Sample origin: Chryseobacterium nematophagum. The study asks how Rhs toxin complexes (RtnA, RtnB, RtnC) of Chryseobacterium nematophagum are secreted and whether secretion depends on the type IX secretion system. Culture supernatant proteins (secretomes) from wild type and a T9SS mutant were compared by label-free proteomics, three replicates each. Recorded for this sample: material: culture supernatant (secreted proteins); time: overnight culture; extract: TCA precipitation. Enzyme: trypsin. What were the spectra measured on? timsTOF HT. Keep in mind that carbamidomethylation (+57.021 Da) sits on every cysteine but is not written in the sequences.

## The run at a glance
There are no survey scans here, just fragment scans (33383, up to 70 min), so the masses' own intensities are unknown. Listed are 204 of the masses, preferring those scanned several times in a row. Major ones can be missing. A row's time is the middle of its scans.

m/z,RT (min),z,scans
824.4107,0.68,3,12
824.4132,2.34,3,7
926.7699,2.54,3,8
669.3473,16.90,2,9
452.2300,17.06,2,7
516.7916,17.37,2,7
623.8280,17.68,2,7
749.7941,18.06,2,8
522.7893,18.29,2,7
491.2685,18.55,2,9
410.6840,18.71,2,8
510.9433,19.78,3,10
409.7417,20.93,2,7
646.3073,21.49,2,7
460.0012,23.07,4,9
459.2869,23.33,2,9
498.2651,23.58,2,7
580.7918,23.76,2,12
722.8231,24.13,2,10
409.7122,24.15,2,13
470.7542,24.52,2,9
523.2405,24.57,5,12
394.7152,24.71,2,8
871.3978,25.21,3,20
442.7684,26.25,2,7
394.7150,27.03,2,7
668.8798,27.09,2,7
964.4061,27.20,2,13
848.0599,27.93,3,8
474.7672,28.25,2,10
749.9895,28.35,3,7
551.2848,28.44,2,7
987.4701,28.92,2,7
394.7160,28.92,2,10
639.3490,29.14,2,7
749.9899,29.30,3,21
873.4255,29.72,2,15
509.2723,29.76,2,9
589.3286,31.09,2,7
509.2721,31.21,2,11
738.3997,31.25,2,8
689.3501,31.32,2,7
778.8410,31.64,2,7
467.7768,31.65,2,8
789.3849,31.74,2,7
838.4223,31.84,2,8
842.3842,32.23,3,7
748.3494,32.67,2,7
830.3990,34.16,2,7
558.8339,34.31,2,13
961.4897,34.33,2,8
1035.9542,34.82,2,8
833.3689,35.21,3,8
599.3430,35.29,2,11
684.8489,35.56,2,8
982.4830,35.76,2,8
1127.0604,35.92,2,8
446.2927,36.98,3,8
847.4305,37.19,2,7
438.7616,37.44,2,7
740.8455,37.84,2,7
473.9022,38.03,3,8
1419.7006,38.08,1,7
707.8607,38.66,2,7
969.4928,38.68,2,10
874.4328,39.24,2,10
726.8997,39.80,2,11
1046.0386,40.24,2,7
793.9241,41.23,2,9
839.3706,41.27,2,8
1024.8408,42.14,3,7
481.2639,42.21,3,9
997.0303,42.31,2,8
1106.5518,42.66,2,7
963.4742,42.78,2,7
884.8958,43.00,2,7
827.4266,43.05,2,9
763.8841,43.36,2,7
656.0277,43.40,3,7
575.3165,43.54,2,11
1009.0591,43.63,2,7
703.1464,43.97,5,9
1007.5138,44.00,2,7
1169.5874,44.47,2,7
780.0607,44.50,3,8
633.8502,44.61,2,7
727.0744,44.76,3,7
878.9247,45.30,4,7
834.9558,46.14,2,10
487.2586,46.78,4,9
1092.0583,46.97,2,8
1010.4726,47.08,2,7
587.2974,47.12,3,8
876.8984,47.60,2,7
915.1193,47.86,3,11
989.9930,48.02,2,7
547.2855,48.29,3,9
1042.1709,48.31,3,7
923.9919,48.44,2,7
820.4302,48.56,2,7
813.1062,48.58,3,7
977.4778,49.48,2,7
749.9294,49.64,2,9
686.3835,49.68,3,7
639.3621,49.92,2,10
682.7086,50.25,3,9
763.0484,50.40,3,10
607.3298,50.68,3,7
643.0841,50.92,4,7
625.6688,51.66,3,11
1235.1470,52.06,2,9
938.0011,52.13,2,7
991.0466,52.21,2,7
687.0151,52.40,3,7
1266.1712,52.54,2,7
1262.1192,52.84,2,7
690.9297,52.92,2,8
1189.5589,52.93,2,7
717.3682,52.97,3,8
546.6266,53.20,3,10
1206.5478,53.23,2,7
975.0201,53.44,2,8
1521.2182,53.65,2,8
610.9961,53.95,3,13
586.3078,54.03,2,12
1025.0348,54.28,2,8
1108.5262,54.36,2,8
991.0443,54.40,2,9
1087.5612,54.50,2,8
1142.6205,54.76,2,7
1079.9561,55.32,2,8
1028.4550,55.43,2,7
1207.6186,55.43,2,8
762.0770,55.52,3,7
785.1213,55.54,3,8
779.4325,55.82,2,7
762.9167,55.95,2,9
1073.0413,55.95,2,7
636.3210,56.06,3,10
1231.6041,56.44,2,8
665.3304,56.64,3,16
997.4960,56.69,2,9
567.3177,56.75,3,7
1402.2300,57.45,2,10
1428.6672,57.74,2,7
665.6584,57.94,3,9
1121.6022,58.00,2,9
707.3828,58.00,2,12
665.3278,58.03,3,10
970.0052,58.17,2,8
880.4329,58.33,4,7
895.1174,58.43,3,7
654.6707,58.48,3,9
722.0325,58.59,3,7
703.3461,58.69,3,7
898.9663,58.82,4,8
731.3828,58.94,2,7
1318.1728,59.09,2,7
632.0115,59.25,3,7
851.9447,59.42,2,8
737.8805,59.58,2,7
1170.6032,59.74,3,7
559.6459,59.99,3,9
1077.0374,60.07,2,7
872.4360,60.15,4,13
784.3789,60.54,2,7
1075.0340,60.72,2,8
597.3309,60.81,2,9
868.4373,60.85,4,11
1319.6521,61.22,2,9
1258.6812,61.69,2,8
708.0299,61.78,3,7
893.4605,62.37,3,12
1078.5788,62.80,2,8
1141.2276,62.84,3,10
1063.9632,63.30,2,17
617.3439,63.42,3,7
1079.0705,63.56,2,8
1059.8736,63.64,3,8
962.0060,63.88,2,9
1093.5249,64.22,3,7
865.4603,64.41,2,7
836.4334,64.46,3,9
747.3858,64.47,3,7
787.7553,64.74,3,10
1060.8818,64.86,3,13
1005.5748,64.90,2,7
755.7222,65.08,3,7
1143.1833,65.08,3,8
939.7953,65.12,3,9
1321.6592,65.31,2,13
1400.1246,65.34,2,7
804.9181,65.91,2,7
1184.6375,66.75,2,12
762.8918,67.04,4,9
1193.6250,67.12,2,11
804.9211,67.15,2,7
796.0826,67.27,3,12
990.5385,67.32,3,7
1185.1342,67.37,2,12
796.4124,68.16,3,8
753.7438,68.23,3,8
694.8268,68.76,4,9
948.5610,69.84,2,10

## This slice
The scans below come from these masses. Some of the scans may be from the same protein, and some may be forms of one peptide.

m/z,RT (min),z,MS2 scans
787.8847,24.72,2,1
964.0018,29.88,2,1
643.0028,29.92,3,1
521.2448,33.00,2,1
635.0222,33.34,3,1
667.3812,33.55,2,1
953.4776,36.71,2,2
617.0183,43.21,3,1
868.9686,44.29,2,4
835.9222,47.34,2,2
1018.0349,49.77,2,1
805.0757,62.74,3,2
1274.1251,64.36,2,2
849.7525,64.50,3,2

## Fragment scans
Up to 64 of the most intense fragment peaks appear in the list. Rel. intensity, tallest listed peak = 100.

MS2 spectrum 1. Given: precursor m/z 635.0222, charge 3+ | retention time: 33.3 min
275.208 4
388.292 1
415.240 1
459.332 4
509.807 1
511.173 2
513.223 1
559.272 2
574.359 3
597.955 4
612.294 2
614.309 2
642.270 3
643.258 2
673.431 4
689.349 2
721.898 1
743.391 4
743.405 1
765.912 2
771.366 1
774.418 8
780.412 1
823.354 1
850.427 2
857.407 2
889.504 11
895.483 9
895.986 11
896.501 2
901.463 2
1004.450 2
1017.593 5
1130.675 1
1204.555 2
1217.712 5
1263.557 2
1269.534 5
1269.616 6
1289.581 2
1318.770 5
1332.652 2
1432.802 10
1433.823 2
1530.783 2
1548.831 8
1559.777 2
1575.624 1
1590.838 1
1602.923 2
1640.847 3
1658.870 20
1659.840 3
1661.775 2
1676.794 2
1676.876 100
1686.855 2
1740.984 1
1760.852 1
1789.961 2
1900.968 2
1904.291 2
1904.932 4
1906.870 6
Candidate: LIEDNTSLKSEVDALKK
Conf.: 99%
Source protein: Alanine--tRNA ligase (alaS, A0A3M7LAR5)
Assigned peaks: {"275.208": "y(2)", "388.292": "y(3)", "459.332": "y(4)", "574.359": "y(5)", "673.431": "y(6)", "765.912": "y(14)-17(2+)", "774.418": "y(14)(2+)", "889.504": "y(8)", "895.483": "y(16)(2+)", "895.986": "y(16)(2+) 13C", "1017.593": "y(9)", "1130.675": "y(10)", "1217.712": "y(11)", "1318.770": "y(12)", "1432.802": "y(13)", "1530.783": "y(14)-17", "1658.870": "y(15)-18", "1659.840": "y(15)-17", "1676.876": "y(15)", "1789.961": "y(16)"}

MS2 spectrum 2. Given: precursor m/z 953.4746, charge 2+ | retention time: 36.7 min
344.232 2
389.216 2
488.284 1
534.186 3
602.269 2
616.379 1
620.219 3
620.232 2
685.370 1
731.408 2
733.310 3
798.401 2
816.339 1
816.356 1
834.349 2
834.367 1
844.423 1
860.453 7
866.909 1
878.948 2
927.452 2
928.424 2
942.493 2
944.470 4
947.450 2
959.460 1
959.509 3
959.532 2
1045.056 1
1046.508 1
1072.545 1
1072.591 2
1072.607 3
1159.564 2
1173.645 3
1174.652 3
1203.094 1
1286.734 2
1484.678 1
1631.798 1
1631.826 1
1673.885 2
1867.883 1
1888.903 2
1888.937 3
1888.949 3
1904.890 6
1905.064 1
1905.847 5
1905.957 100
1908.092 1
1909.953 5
Candidate: MTEEELTLVEDKVNQK
Conf.: 99%
Source protein: Alanine--tRNA ligase (alaS, A0A3M7LAR5)
Assigned peaks: {"389.216": "y(3)", "488.284": "y(4)", "616.379": "y(5)", "620.219": "b(5)", "731.408": "y(6)", "733.310": "b(6)", "816.339": "b(7)-18", "834.349": "b(7)", "860.453": "y(7)", "878.948": "y(15)-18(2+)", "942.493": "y(8)-17", "944.470": "precursor-18(2+)", "947.450": "b(8)", "959.509": "y(8)", "1046.508": "b(9)", "1072.607": "y(9)", "1173.645": "y(10)", "1174.652": "y(10) 13C", "1286.734": "y(11)", "1631.798": "b(14)", "1673.885": "y(14)", "1905.957": "precursor"}

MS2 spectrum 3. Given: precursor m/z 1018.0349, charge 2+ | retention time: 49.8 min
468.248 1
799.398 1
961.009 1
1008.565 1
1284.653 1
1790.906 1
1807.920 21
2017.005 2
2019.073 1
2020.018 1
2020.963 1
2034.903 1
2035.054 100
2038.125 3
Candidate: NIPIQEAFDKGATGLFGEK
Conf.: 60%
Other contenders: other - 40%
Source protein: Alanine--tRNA ligase (alaS, A0A3M7LAR5), if the peptide is right
Assigned peaks: {"799.398": "y(15)(2+)", "961.009": "y(18)(2+)", "1284.653": "b(12)", "1790.906": "y(17)-17", "1807.920": "y(17)", "2035.054": "precursor"}

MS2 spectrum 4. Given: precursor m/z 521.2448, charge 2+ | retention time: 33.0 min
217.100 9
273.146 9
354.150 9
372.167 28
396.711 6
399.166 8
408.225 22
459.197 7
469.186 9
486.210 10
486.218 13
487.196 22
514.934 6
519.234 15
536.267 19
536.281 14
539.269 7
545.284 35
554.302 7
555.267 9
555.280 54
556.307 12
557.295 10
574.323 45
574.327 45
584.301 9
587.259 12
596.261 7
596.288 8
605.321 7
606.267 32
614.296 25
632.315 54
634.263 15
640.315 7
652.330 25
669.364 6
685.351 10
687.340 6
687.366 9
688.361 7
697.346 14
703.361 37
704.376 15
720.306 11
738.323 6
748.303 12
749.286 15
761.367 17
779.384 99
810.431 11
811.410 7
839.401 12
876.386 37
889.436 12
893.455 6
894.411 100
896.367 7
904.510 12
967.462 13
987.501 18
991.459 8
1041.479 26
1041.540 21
Candidate: FDFSHFNK
Conf.: 99%
Source protein: Alanine--tRNA ligase (alaS, A0A3M7LAR5)
Assigned peaks: {"273.146": "y(4)(2+)", "372.167": "int FSH", "408.225": "y(3)", "486.210": "int SHFN", "487.196": "int DFSH", "519.234": "int FSHF", "545.284": "y(4)", "606.267": "a(5)", "632.315": "y(5)", "634.263": "b(5)", "761.367": "y(6)-18", "779.384": "y(6)", "894.411": "y(7)", "1041.479": "precursor"}

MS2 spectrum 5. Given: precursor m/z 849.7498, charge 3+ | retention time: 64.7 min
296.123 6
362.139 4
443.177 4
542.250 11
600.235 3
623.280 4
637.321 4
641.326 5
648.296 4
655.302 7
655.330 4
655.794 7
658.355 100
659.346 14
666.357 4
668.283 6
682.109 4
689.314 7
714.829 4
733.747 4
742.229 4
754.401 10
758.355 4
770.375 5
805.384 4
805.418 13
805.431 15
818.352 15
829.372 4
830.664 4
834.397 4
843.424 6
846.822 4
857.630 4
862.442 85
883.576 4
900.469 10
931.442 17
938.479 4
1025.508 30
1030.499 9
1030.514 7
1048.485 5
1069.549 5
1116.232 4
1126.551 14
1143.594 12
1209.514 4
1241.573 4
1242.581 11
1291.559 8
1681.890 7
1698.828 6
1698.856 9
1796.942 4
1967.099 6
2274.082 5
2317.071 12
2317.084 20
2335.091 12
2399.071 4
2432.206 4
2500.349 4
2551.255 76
Candidate: VLPSEEVFELYDTYGFPGDLTR
Conf.: 99%
Source protein: Alanine--tRNA ligase (alaS, A0A3M7LAR5)
Assigned peaks: {"443.177": "int PSEE", "542.250": "int PSEEV", "637.321": "b(6)-18", "641.326": "y(6)-17", "655.330": "b(6)", "658.355": "y(6)", "689.314": "int PSEEVF", "754.401": "b(7)", "805.418": "y(7)", "862.442": "y(8)", "1025.508": "y(9)", "1030.514": "b(9)", "1126.551": "y(10)", "1143.594": "b(10)", "1241.573": "y(11)", "2317.071": "y(20)-18", "2335.091": "y(20)"}

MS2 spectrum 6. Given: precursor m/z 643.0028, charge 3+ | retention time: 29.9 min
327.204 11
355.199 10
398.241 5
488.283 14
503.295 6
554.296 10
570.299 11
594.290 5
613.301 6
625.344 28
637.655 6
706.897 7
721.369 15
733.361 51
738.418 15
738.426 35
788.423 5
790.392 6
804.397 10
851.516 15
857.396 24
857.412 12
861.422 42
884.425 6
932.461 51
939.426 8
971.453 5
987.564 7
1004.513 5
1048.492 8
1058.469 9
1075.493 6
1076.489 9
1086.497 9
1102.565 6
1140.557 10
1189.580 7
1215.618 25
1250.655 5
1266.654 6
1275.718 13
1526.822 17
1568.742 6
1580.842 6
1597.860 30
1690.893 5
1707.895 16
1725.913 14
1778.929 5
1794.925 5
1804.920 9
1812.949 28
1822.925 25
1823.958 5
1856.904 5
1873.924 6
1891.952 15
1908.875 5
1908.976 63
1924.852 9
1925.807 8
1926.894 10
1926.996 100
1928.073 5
Candidate: NSQANHSVTHLLHEALR
Conf.: 99%
Source protein: Alanine--tRNA ligase (alaS, A0A3M7LAR5)
Assigned peaks: {"488.283": "y(4)", "625.344": "y(5)", "706.897": "y(12)(2+)", "738.426": "y(6)", "851.516": "y(7)", "939.426": "b(9)", "1048.492": "a(10)", "1058.469": "b(10)-18", "1076.489": "b(10)", "1189.580": "b(11)", "1275.718": "y(11)", "1526.822": "y(13)", "1568.742": "b(14)", "1580.842": "y(14)-17", "1597.860": "y(14)", "1707.895": "y(15)-18", "1725.913": "y(15)", "1794.925": "y(16)-18", "1812.949": "y(16)", "1926.996": "precursor"}

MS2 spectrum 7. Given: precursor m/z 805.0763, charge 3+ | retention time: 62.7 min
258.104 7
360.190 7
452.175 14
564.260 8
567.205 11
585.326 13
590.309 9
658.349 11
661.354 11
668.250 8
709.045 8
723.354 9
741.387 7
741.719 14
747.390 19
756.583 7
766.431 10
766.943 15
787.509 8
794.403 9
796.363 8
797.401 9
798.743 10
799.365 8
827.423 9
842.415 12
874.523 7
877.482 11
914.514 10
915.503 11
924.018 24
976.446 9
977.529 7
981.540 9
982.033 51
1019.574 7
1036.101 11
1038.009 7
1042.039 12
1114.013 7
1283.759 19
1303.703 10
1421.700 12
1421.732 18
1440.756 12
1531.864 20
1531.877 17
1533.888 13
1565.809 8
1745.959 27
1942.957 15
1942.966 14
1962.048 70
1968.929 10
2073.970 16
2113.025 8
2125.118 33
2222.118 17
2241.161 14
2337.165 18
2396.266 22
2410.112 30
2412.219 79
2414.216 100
Candidate: SSNYDTDVFTPLIAKVEELSGK
Conf.: 90%
Source protein: Alanine--tRNA ligase (alaS, A0A3M7LAR5)
Assigned peaks: {"452.175": "b(4)", "567.205": "b(5)", "668.250": "b(6)", "709.045": "y(19)(3+)", "766.431": "y(14)(2+)", "915.503": "y(17)-17(2+)", "924.018": "y(17)(2+)", "981.540": "y(18)(2+)", "1283.759": "y(12)", "1531.877": "y(14)", "1745.959": "y(16)", "1962.048": "y(18)", "2125.118": "y(19)", "2222.118": "y(20)-17"}

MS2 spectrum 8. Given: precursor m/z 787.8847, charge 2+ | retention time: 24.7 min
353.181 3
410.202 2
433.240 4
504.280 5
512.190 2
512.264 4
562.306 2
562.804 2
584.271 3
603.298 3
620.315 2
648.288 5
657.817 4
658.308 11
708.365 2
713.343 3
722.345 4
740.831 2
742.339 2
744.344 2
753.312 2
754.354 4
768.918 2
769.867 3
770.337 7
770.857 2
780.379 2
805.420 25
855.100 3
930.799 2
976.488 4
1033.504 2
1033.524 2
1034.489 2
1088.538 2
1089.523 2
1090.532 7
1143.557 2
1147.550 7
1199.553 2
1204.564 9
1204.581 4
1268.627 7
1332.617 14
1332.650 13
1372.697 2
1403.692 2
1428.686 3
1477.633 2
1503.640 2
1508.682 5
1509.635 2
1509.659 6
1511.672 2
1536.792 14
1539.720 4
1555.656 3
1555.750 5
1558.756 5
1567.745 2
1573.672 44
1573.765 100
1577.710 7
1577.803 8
Candidate: EIQGGGGGNPGFATAGGK
Conf.: 99%
Source protein: Alanine--tRNA ligase (alaS, A0A3M7LAR5)
Assigned peaks: {"353.181": "b(3)-18", "410.202": "b(4)-18", "433.240": "y(5)", "504.280": "y(6)", "657.817": "y(16)-18(2+)", "658.308": "y(16)-17(2+)", "708.365": "y(8)", "753.312": "b(9)-17", "770.337": "b(9)", "805.420": "y(9)", "976.488": "y(11)", "1033.504": "y(12)", "1090.532": "y(13)", "1147.550": "y(14)", "1204.564": "y(15)", "1332.617": "y(16)", "1428.686": "y(17)-17"}

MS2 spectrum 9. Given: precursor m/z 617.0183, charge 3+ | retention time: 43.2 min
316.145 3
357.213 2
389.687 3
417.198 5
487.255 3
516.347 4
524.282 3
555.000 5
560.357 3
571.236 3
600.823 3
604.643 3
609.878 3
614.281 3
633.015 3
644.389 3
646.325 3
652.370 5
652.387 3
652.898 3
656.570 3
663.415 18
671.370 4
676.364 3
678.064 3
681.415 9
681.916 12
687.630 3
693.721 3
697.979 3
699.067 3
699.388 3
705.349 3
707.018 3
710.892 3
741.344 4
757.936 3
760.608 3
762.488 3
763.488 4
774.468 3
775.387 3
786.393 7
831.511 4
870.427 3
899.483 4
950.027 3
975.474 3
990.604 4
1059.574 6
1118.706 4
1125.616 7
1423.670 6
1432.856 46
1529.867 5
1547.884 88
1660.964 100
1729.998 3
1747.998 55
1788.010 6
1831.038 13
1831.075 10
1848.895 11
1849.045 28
Candidate: TSLDAGSVKDIVFQLKK
Conf.: 99%
Source protein: Alanine--tRNA ligase (alaS, A0A3M7LAR5)
Assigned peaks: {"357.213": "int KDI", "417.198": "b(4)", "516.347": "y(4)", "614.281": "b(7)-18", "644.389": "y(11)-17(2+)", "652.898": "y(11)(2+)", "663.415": "y(5)", "681.415": "y(12)(2+)", "681.916": "y(12)(2+) 13C", "762.488": "y(6)", "990.604": "y(8)", "1118.706": "y(9)", "1432.856": "y(13)", "1529.867": "y(14)-18", "1547.884": "y(14)", "1660.964": "y(15)", "1729.998": "y(16)-18", "1747.998": "y(16)", "1849.045": "precursor"}

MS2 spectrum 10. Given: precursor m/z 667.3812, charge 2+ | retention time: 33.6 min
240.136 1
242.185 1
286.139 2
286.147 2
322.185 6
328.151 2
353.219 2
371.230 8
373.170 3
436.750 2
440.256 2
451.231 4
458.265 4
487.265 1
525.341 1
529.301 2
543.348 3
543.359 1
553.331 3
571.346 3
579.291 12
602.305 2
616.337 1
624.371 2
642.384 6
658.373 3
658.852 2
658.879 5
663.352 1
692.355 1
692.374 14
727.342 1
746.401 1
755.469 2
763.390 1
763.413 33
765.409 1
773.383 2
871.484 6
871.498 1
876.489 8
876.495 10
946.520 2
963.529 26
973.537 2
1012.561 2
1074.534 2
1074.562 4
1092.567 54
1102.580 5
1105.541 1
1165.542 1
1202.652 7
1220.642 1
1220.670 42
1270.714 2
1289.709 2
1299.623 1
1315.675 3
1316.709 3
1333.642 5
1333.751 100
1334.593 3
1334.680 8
Candidate: IKESIALQEFR
Conf.: 99%
Source protein: Alanine--tRNA ligase (alaS, A0A3M7LAR5)
Assigned peaks: {"242.185": "b(2)", "322.185": "y(2)", "353.219": "b(3)-18", "371.230": "b(3)", "440.256": "b(4)-18", "451.231": "y(3)", "458.265": "b(4)", "543.348": "a(5)", "553.331": "b(5)-18", "571.346": "b(5)", "579.291": "y(4)", "624.371": "b(6)-18", "642.384": "b(6)", "658.373": "precursor-18(2+)", "658.879": "precursor-18(2+) 13C", "692.374": "y(5)", "755.469": "b(7)", "763.413": "y(6)", "876.495": "y(7)", "963.529": "y(8)", "1012.561": "b(9)", "1074.562": "y(9)-18", "1092.567": "y(9)", "1202.652": "y(10)-18", "1220.670": "y(10)", "1333.751": "precursor"}

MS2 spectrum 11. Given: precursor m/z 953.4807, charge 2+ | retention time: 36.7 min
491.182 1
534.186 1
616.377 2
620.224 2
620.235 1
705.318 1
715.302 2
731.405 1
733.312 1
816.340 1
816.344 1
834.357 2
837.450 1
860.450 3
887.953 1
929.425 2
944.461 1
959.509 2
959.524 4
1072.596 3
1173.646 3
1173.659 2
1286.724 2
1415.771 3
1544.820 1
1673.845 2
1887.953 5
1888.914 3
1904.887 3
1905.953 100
The same precursor as scan 2 and at about the same time. Recurring here: that scan's b(7), y(5), y(6), y(7), y(8), y(9), y(10) and y(11).
Candidate: MTEEELTLVEDKVNQK
Conf.: 99%
Source protein: Alanine--tRNA ligase (alaS, A0A3M7LAR5)
Assigned peaks: {"491.182": "b(4)", "616.377": "y(5)", "620.224": "b(5)", "715.302": "b(6)-18", "731.405": "y(6)", "733.312": "b(6)", "816.344": "b(7)-18", "834.357": "b(7)", "860.450": "y(7)", "887.953": "y(15)(2+)", "929.425": "b(8)-18", "944.461": "precursor-18(2+)", "959.509": "y(8)", "1072.596": "y(9)", "1173.646": "y(10)", "1286.724": "y(11)", "1415.771": "y(12)", "1544.820": "y(13)", "1673.845": "y(14)", "1905.953": "precursor"}

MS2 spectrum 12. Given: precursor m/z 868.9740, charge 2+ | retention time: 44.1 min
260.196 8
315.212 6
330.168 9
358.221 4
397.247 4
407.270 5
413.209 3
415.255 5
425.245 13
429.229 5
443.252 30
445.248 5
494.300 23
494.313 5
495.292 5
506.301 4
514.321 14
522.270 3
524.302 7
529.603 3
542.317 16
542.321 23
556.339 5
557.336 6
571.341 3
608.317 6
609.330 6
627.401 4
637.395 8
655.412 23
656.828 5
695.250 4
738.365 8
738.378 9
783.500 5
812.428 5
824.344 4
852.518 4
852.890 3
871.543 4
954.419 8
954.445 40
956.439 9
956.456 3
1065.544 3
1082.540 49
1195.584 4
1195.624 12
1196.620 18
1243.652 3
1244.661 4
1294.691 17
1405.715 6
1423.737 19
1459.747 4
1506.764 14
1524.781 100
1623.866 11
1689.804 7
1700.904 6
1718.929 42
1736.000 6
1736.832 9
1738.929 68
Candidate: LVTEVIKSEEDSFLK
Conf.: 99%
Source protein: Alanine--tRNA ligase (alaS, A0A3M7LAR5)
Assigned peaks: {"260.196": "y(2)", "330.168": "int VTE", "407.270": "y(3)", "415.255": "a(4)", "425.245": "b(4)-18", "443.252": "b(4)", "494.300": "y(4)", "514.321": "a(5)", "524.302": "b(5)-18", "542.317": "b(5)", "609.330": "y(5)", "637.395": "b(6)-18", "655.412": "b(6)", "656.828": "b(12)-18(2+)", "738.365": "y(6)", "783.500": "b(7)", "812.428": "y(14)(2+)", "852.518": "b(8)-18", "954.445": "y(8)", "1082.540": "y(9)", "1195.624": "y(10)", "1243.652": "b(11)", "1244.661": "b(11) 13C", "1294.691": "y(11)", "1405.715": "y(12)-18", "1423.737": "y(12)", "1459.747": "b(13)-18", "1506.764": "y(13)-18", "1524.781": "y(13)", "1623.866": "y(14)"}

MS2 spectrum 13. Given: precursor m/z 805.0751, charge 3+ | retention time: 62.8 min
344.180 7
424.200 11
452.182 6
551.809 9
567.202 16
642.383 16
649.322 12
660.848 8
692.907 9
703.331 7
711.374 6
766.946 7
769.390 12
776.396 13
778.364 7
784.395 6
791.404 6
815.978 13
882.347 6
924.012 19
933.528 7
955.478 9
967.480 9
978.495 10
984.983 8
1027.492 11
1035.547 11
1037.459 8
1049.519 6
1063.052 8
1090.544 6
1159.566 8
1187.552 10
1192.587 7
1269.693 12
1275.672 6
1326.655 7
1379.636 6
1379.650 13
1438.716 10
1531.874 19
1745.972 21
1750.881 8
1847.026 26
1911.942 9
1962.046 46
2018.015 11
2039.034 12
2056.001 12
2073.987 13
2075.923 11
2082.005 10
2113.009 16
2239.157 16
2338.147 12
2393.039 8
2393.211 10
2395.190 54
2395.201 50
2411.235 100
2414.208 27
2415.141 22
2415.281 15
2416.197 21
Same precursor as scan 7 and at about the same time. Recurring here: that scan's b(4), b(5), y(14), y(16), y(17)(2+) and y(18).
Candidate: SSNYDTDVFTPLIAKVEELSGK
Conf.: 90%
Source protein: Alanine--tRNA ligase (alaS, A0A3M7LAR5)
Assigned peaks: {"452.182": "b(4)", "567.202": "b(5)", "642.383": "y(12)(2+)", "692.907": "y(13)(2+)", "815.978": "y(15)(2+)", "882.347": "b(8)", "924.012": "y(17)(2+)", "1063.052": "y(19)(2+)", "1531.874": "y(14)", "1745.972": "y(16)", "1847.026": "y(17)", "1962.046": "y(18)", "2239.157": "y(20)"}

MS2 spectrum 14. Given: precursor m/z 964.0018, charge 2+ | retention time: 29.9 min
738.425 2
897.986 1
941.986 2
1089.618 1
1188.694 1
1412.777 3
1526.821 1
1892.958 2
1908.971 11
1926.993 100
Candidate: NSQANHSVTHLLHEALR
Conf.: 90%
Source protein: Alanine--tRNA ligase (alaS, A0A3M7LAR5)
Assigned peaks: {"738.425": "y(6)", "1089.618": "y(9)", "1188.694": "y(10)", "1412.777": "y(12)", "1526.821": "y(13)", "1926.993": "precursor"}

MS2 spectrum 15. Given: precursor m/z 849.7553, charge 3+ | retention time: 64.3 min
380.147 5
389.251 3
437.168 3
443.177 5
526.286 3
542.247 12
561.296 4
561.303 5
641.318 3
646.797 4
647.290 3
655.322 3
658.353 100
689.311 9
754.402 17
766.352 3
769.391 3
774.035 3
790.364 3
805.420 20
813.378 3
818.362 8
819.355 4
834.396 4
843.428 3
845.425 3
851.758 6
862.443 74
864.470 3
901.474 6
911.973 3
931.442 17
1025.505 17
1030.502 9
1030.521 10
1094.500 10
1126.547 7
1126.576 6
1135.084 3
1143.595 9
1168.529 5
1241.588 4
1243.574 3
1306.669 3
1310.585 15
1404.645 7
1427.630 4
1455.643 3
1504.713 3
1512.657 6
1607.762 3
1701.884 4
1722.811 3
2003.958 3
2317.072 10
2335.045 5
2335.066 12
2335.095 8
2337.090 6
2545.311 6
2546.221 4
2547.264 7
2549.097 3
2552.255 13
The same precursor as scan 5 and at about the same time. Shared peaks include scan 5's b(10), y(6), y(7), y(8), y(9), y(10), y(11) and y(20).
Candidate: VLPSEEVFELYDTYGFPGDLTR
Conf.: 99%
Source protein: Alanine--tRNA ligase (alaS, A0A3M7LAR5)
Assigned peaks: {"380.147": "int YDT", "389.251": "y(3)", "437.168": "int DTYG", "443.177": "int PSEE", "526.286": "b(5)", "542.247": "int PSEEV", "561.296": "y(5)", "641.318": "y(6)-17", "655.322": "b(6)", "658.353": "y(6)", "689.311": "int PSEEVF", "754.402": "b(7)", "805.420": "y(7)", "845.425": "y(8)-17", "862.443": "y(8)", "901.474": "b(8)", "1025.505": "y(9)", "1030.502": "b(9)", "1126.547": "y(10)", "1143.595": "b(10)", "1241.588": "y(11)", "1306.669": "b(11)", "1404.645": "y(12)", "1504.713": "b(13)-18", "2003.958": "y(17)-18", "2317.072": "y(20)-18", "2335.066": "y(20)"}

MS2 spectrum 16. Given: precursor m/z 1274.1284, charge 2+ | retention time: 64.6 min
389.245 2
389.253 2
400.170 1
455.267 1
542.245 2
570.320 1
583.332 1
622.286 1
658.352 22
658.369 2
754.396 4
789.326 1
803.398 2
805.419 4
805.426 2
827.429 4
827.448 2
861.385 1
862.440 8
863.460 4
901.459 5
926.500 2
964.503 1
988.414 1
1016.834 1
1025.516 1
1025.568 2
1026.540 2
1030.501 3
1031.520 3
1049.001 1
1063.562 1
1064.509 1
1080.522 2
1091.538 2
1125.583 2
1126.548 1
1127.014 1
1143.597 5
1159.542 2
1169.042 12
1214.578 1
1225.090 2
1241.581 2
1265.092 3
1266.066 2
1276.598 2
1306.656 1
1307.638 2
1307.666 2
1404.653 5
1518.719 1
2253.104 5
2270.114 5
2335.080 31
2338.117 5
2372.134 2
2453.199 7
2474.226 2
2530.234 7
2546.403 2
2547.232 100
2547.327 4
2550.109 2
Same neutral mass as scan 15, at another charge and at about the same time. Recurring here: that scan's y(6), y(7), y(8), y(9), y(10), y(11), y(12) and y(20).
Candidate: VLPSEEVFELYDTYGFPGDLTR
Conf.: 99%
Source protein: Alanine--tRNA ligase (alaS, A0A3M7LAR5)
Assigned peaks: {"389.253": "y(3)", "542.245": "int PSEEV", "658.352": "y(6)", "754.396": "b(7)", "805.419": "y(7)", "862.440": "y(8)", "901.459": "b(8)", "1025.516": "y(9)", "1030.501": "b(9)", "1125.583": "b(10)-18", "1126.548": "y(10)", "1143.597": "b(10)", "1159.542": "y(20)-17(2+)", "1241.581": "y(11)", "1265.092": "precursor-18(2+)", "1306.656": "b(11)", "1307.666": "b(11) 13C", "1404.653": "y(12)", "2335.080": "y(20)", "2547.232": "precursor"}

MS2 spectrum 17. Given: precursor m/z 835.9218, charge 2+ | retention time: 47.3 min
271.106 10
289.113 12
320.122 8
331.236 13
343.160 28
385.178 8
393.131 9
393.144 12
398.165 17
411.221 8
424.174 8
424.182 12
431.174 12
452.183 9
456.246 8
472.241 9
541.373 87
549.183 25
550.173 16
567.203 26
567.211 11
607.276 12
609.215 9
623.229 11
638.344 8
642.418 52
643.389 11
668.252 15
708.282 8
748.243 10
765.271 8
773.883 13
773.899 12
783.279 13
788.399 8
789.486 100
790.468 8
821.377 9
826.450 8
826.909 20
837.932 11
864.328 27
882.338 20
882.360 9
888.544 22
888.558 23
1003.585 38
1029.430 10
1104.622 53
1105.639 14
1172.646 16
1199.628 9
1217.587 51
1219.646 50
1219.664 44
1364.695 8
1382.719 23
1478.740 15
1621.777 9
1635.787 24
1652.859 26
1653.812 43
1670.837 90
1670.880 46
Compared with scan 13, this peptide measures about 742.37 Da lighter. Recurring here: that scan's b(4), b(5) and b(8). Moved by the same mass: that scan's y(14) to 789.486 (y(7) here), y(16) to 1003.585 (y(9) here), y(18) to 1219.664 (y(11) here).
Candidate: SSNYDTDVFTPLIAK
Conf.: 99%
Source protein: Alanine--tRNA ligase (alaS, A0A3M7LAR5)
Assigned peaks: {"271.106": "b(3)-18", "289.113": "b(3)", "331.236": "y(3)", "424.182": "a(4)", "452.183": "b(4)", "541.373": "y(5)", "549.183": "b(5)-18", "550.173": "b(5)-17", "567.203": "b(5)", "642.418": "y(6)", "668.252": "b(6)", "765.271": "b(7)-18", "783.279": "b(7)", "789.486": "y(7)", "826.909": "precursor-18(2+)", "864.328": "b(8)-18", "882.338": "b(8)", "888.558": "y(8)", "1003.585": "y(9)", "1029.430": "b(9)", "1104.622": "y(10)", "1219.664": "y(11)", "1364.695": "y(12)-18", "1382.719": "y(12)", "1478.740": "y(13)-18", "1670.837": "precursor"}

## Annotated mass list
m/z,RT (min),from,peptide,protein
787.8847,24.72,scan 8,EIQGGGGGNPGFATAGGK,alaS
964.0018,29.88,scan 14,NSQANHSVTHLLHEALR,alaS
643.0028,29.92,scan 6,NSQANHSVTHLLHEALR,alaS
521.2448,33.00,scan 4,FDFSHFNK,alaS
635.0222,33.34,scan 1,LIEDNTSLKSEVDALKK,alaS
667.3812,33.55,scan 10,IKESIALQEFR,alaS
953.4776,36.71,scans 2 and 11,MTEEELTLVEDKVNQK,alaS
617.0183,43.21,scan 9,TSLDAGSVKDIVFQLKK,alaS
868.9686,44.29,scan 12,LVTEVIKSEEDSFLK,alaS
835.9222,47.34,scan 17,SSNYDTDVFTPLIAK,alaS
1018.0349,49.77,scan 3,NIPIQEAFDKGATGLFGEK (uncertain),"alaS, if the peptide is right"
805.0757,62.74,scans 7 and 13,SSNYDTDVFTPLIAKVEELSGK,alaS
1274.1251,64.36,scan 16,VLPSEEVFELYDTYGFPGDLTR,alaS
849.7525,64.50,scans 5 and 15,VLPSEEVFELYDTYGFPGDLTR,alaS

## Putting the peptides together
- Scans 1, 2, 4, 5, 6, 7, 8, 9, 10, 11, 12, 13, 14, 15, 16 and 17: 11 peptides of Alanine--tRNA ligase (alaS, A0A3M7LAR5). These scans cover residues 250-271, 360-374, 397-418, 559-575, 596-630, 733-749, 776-792 and 835-852 of its 867 residues. Scan 3 may belong here too.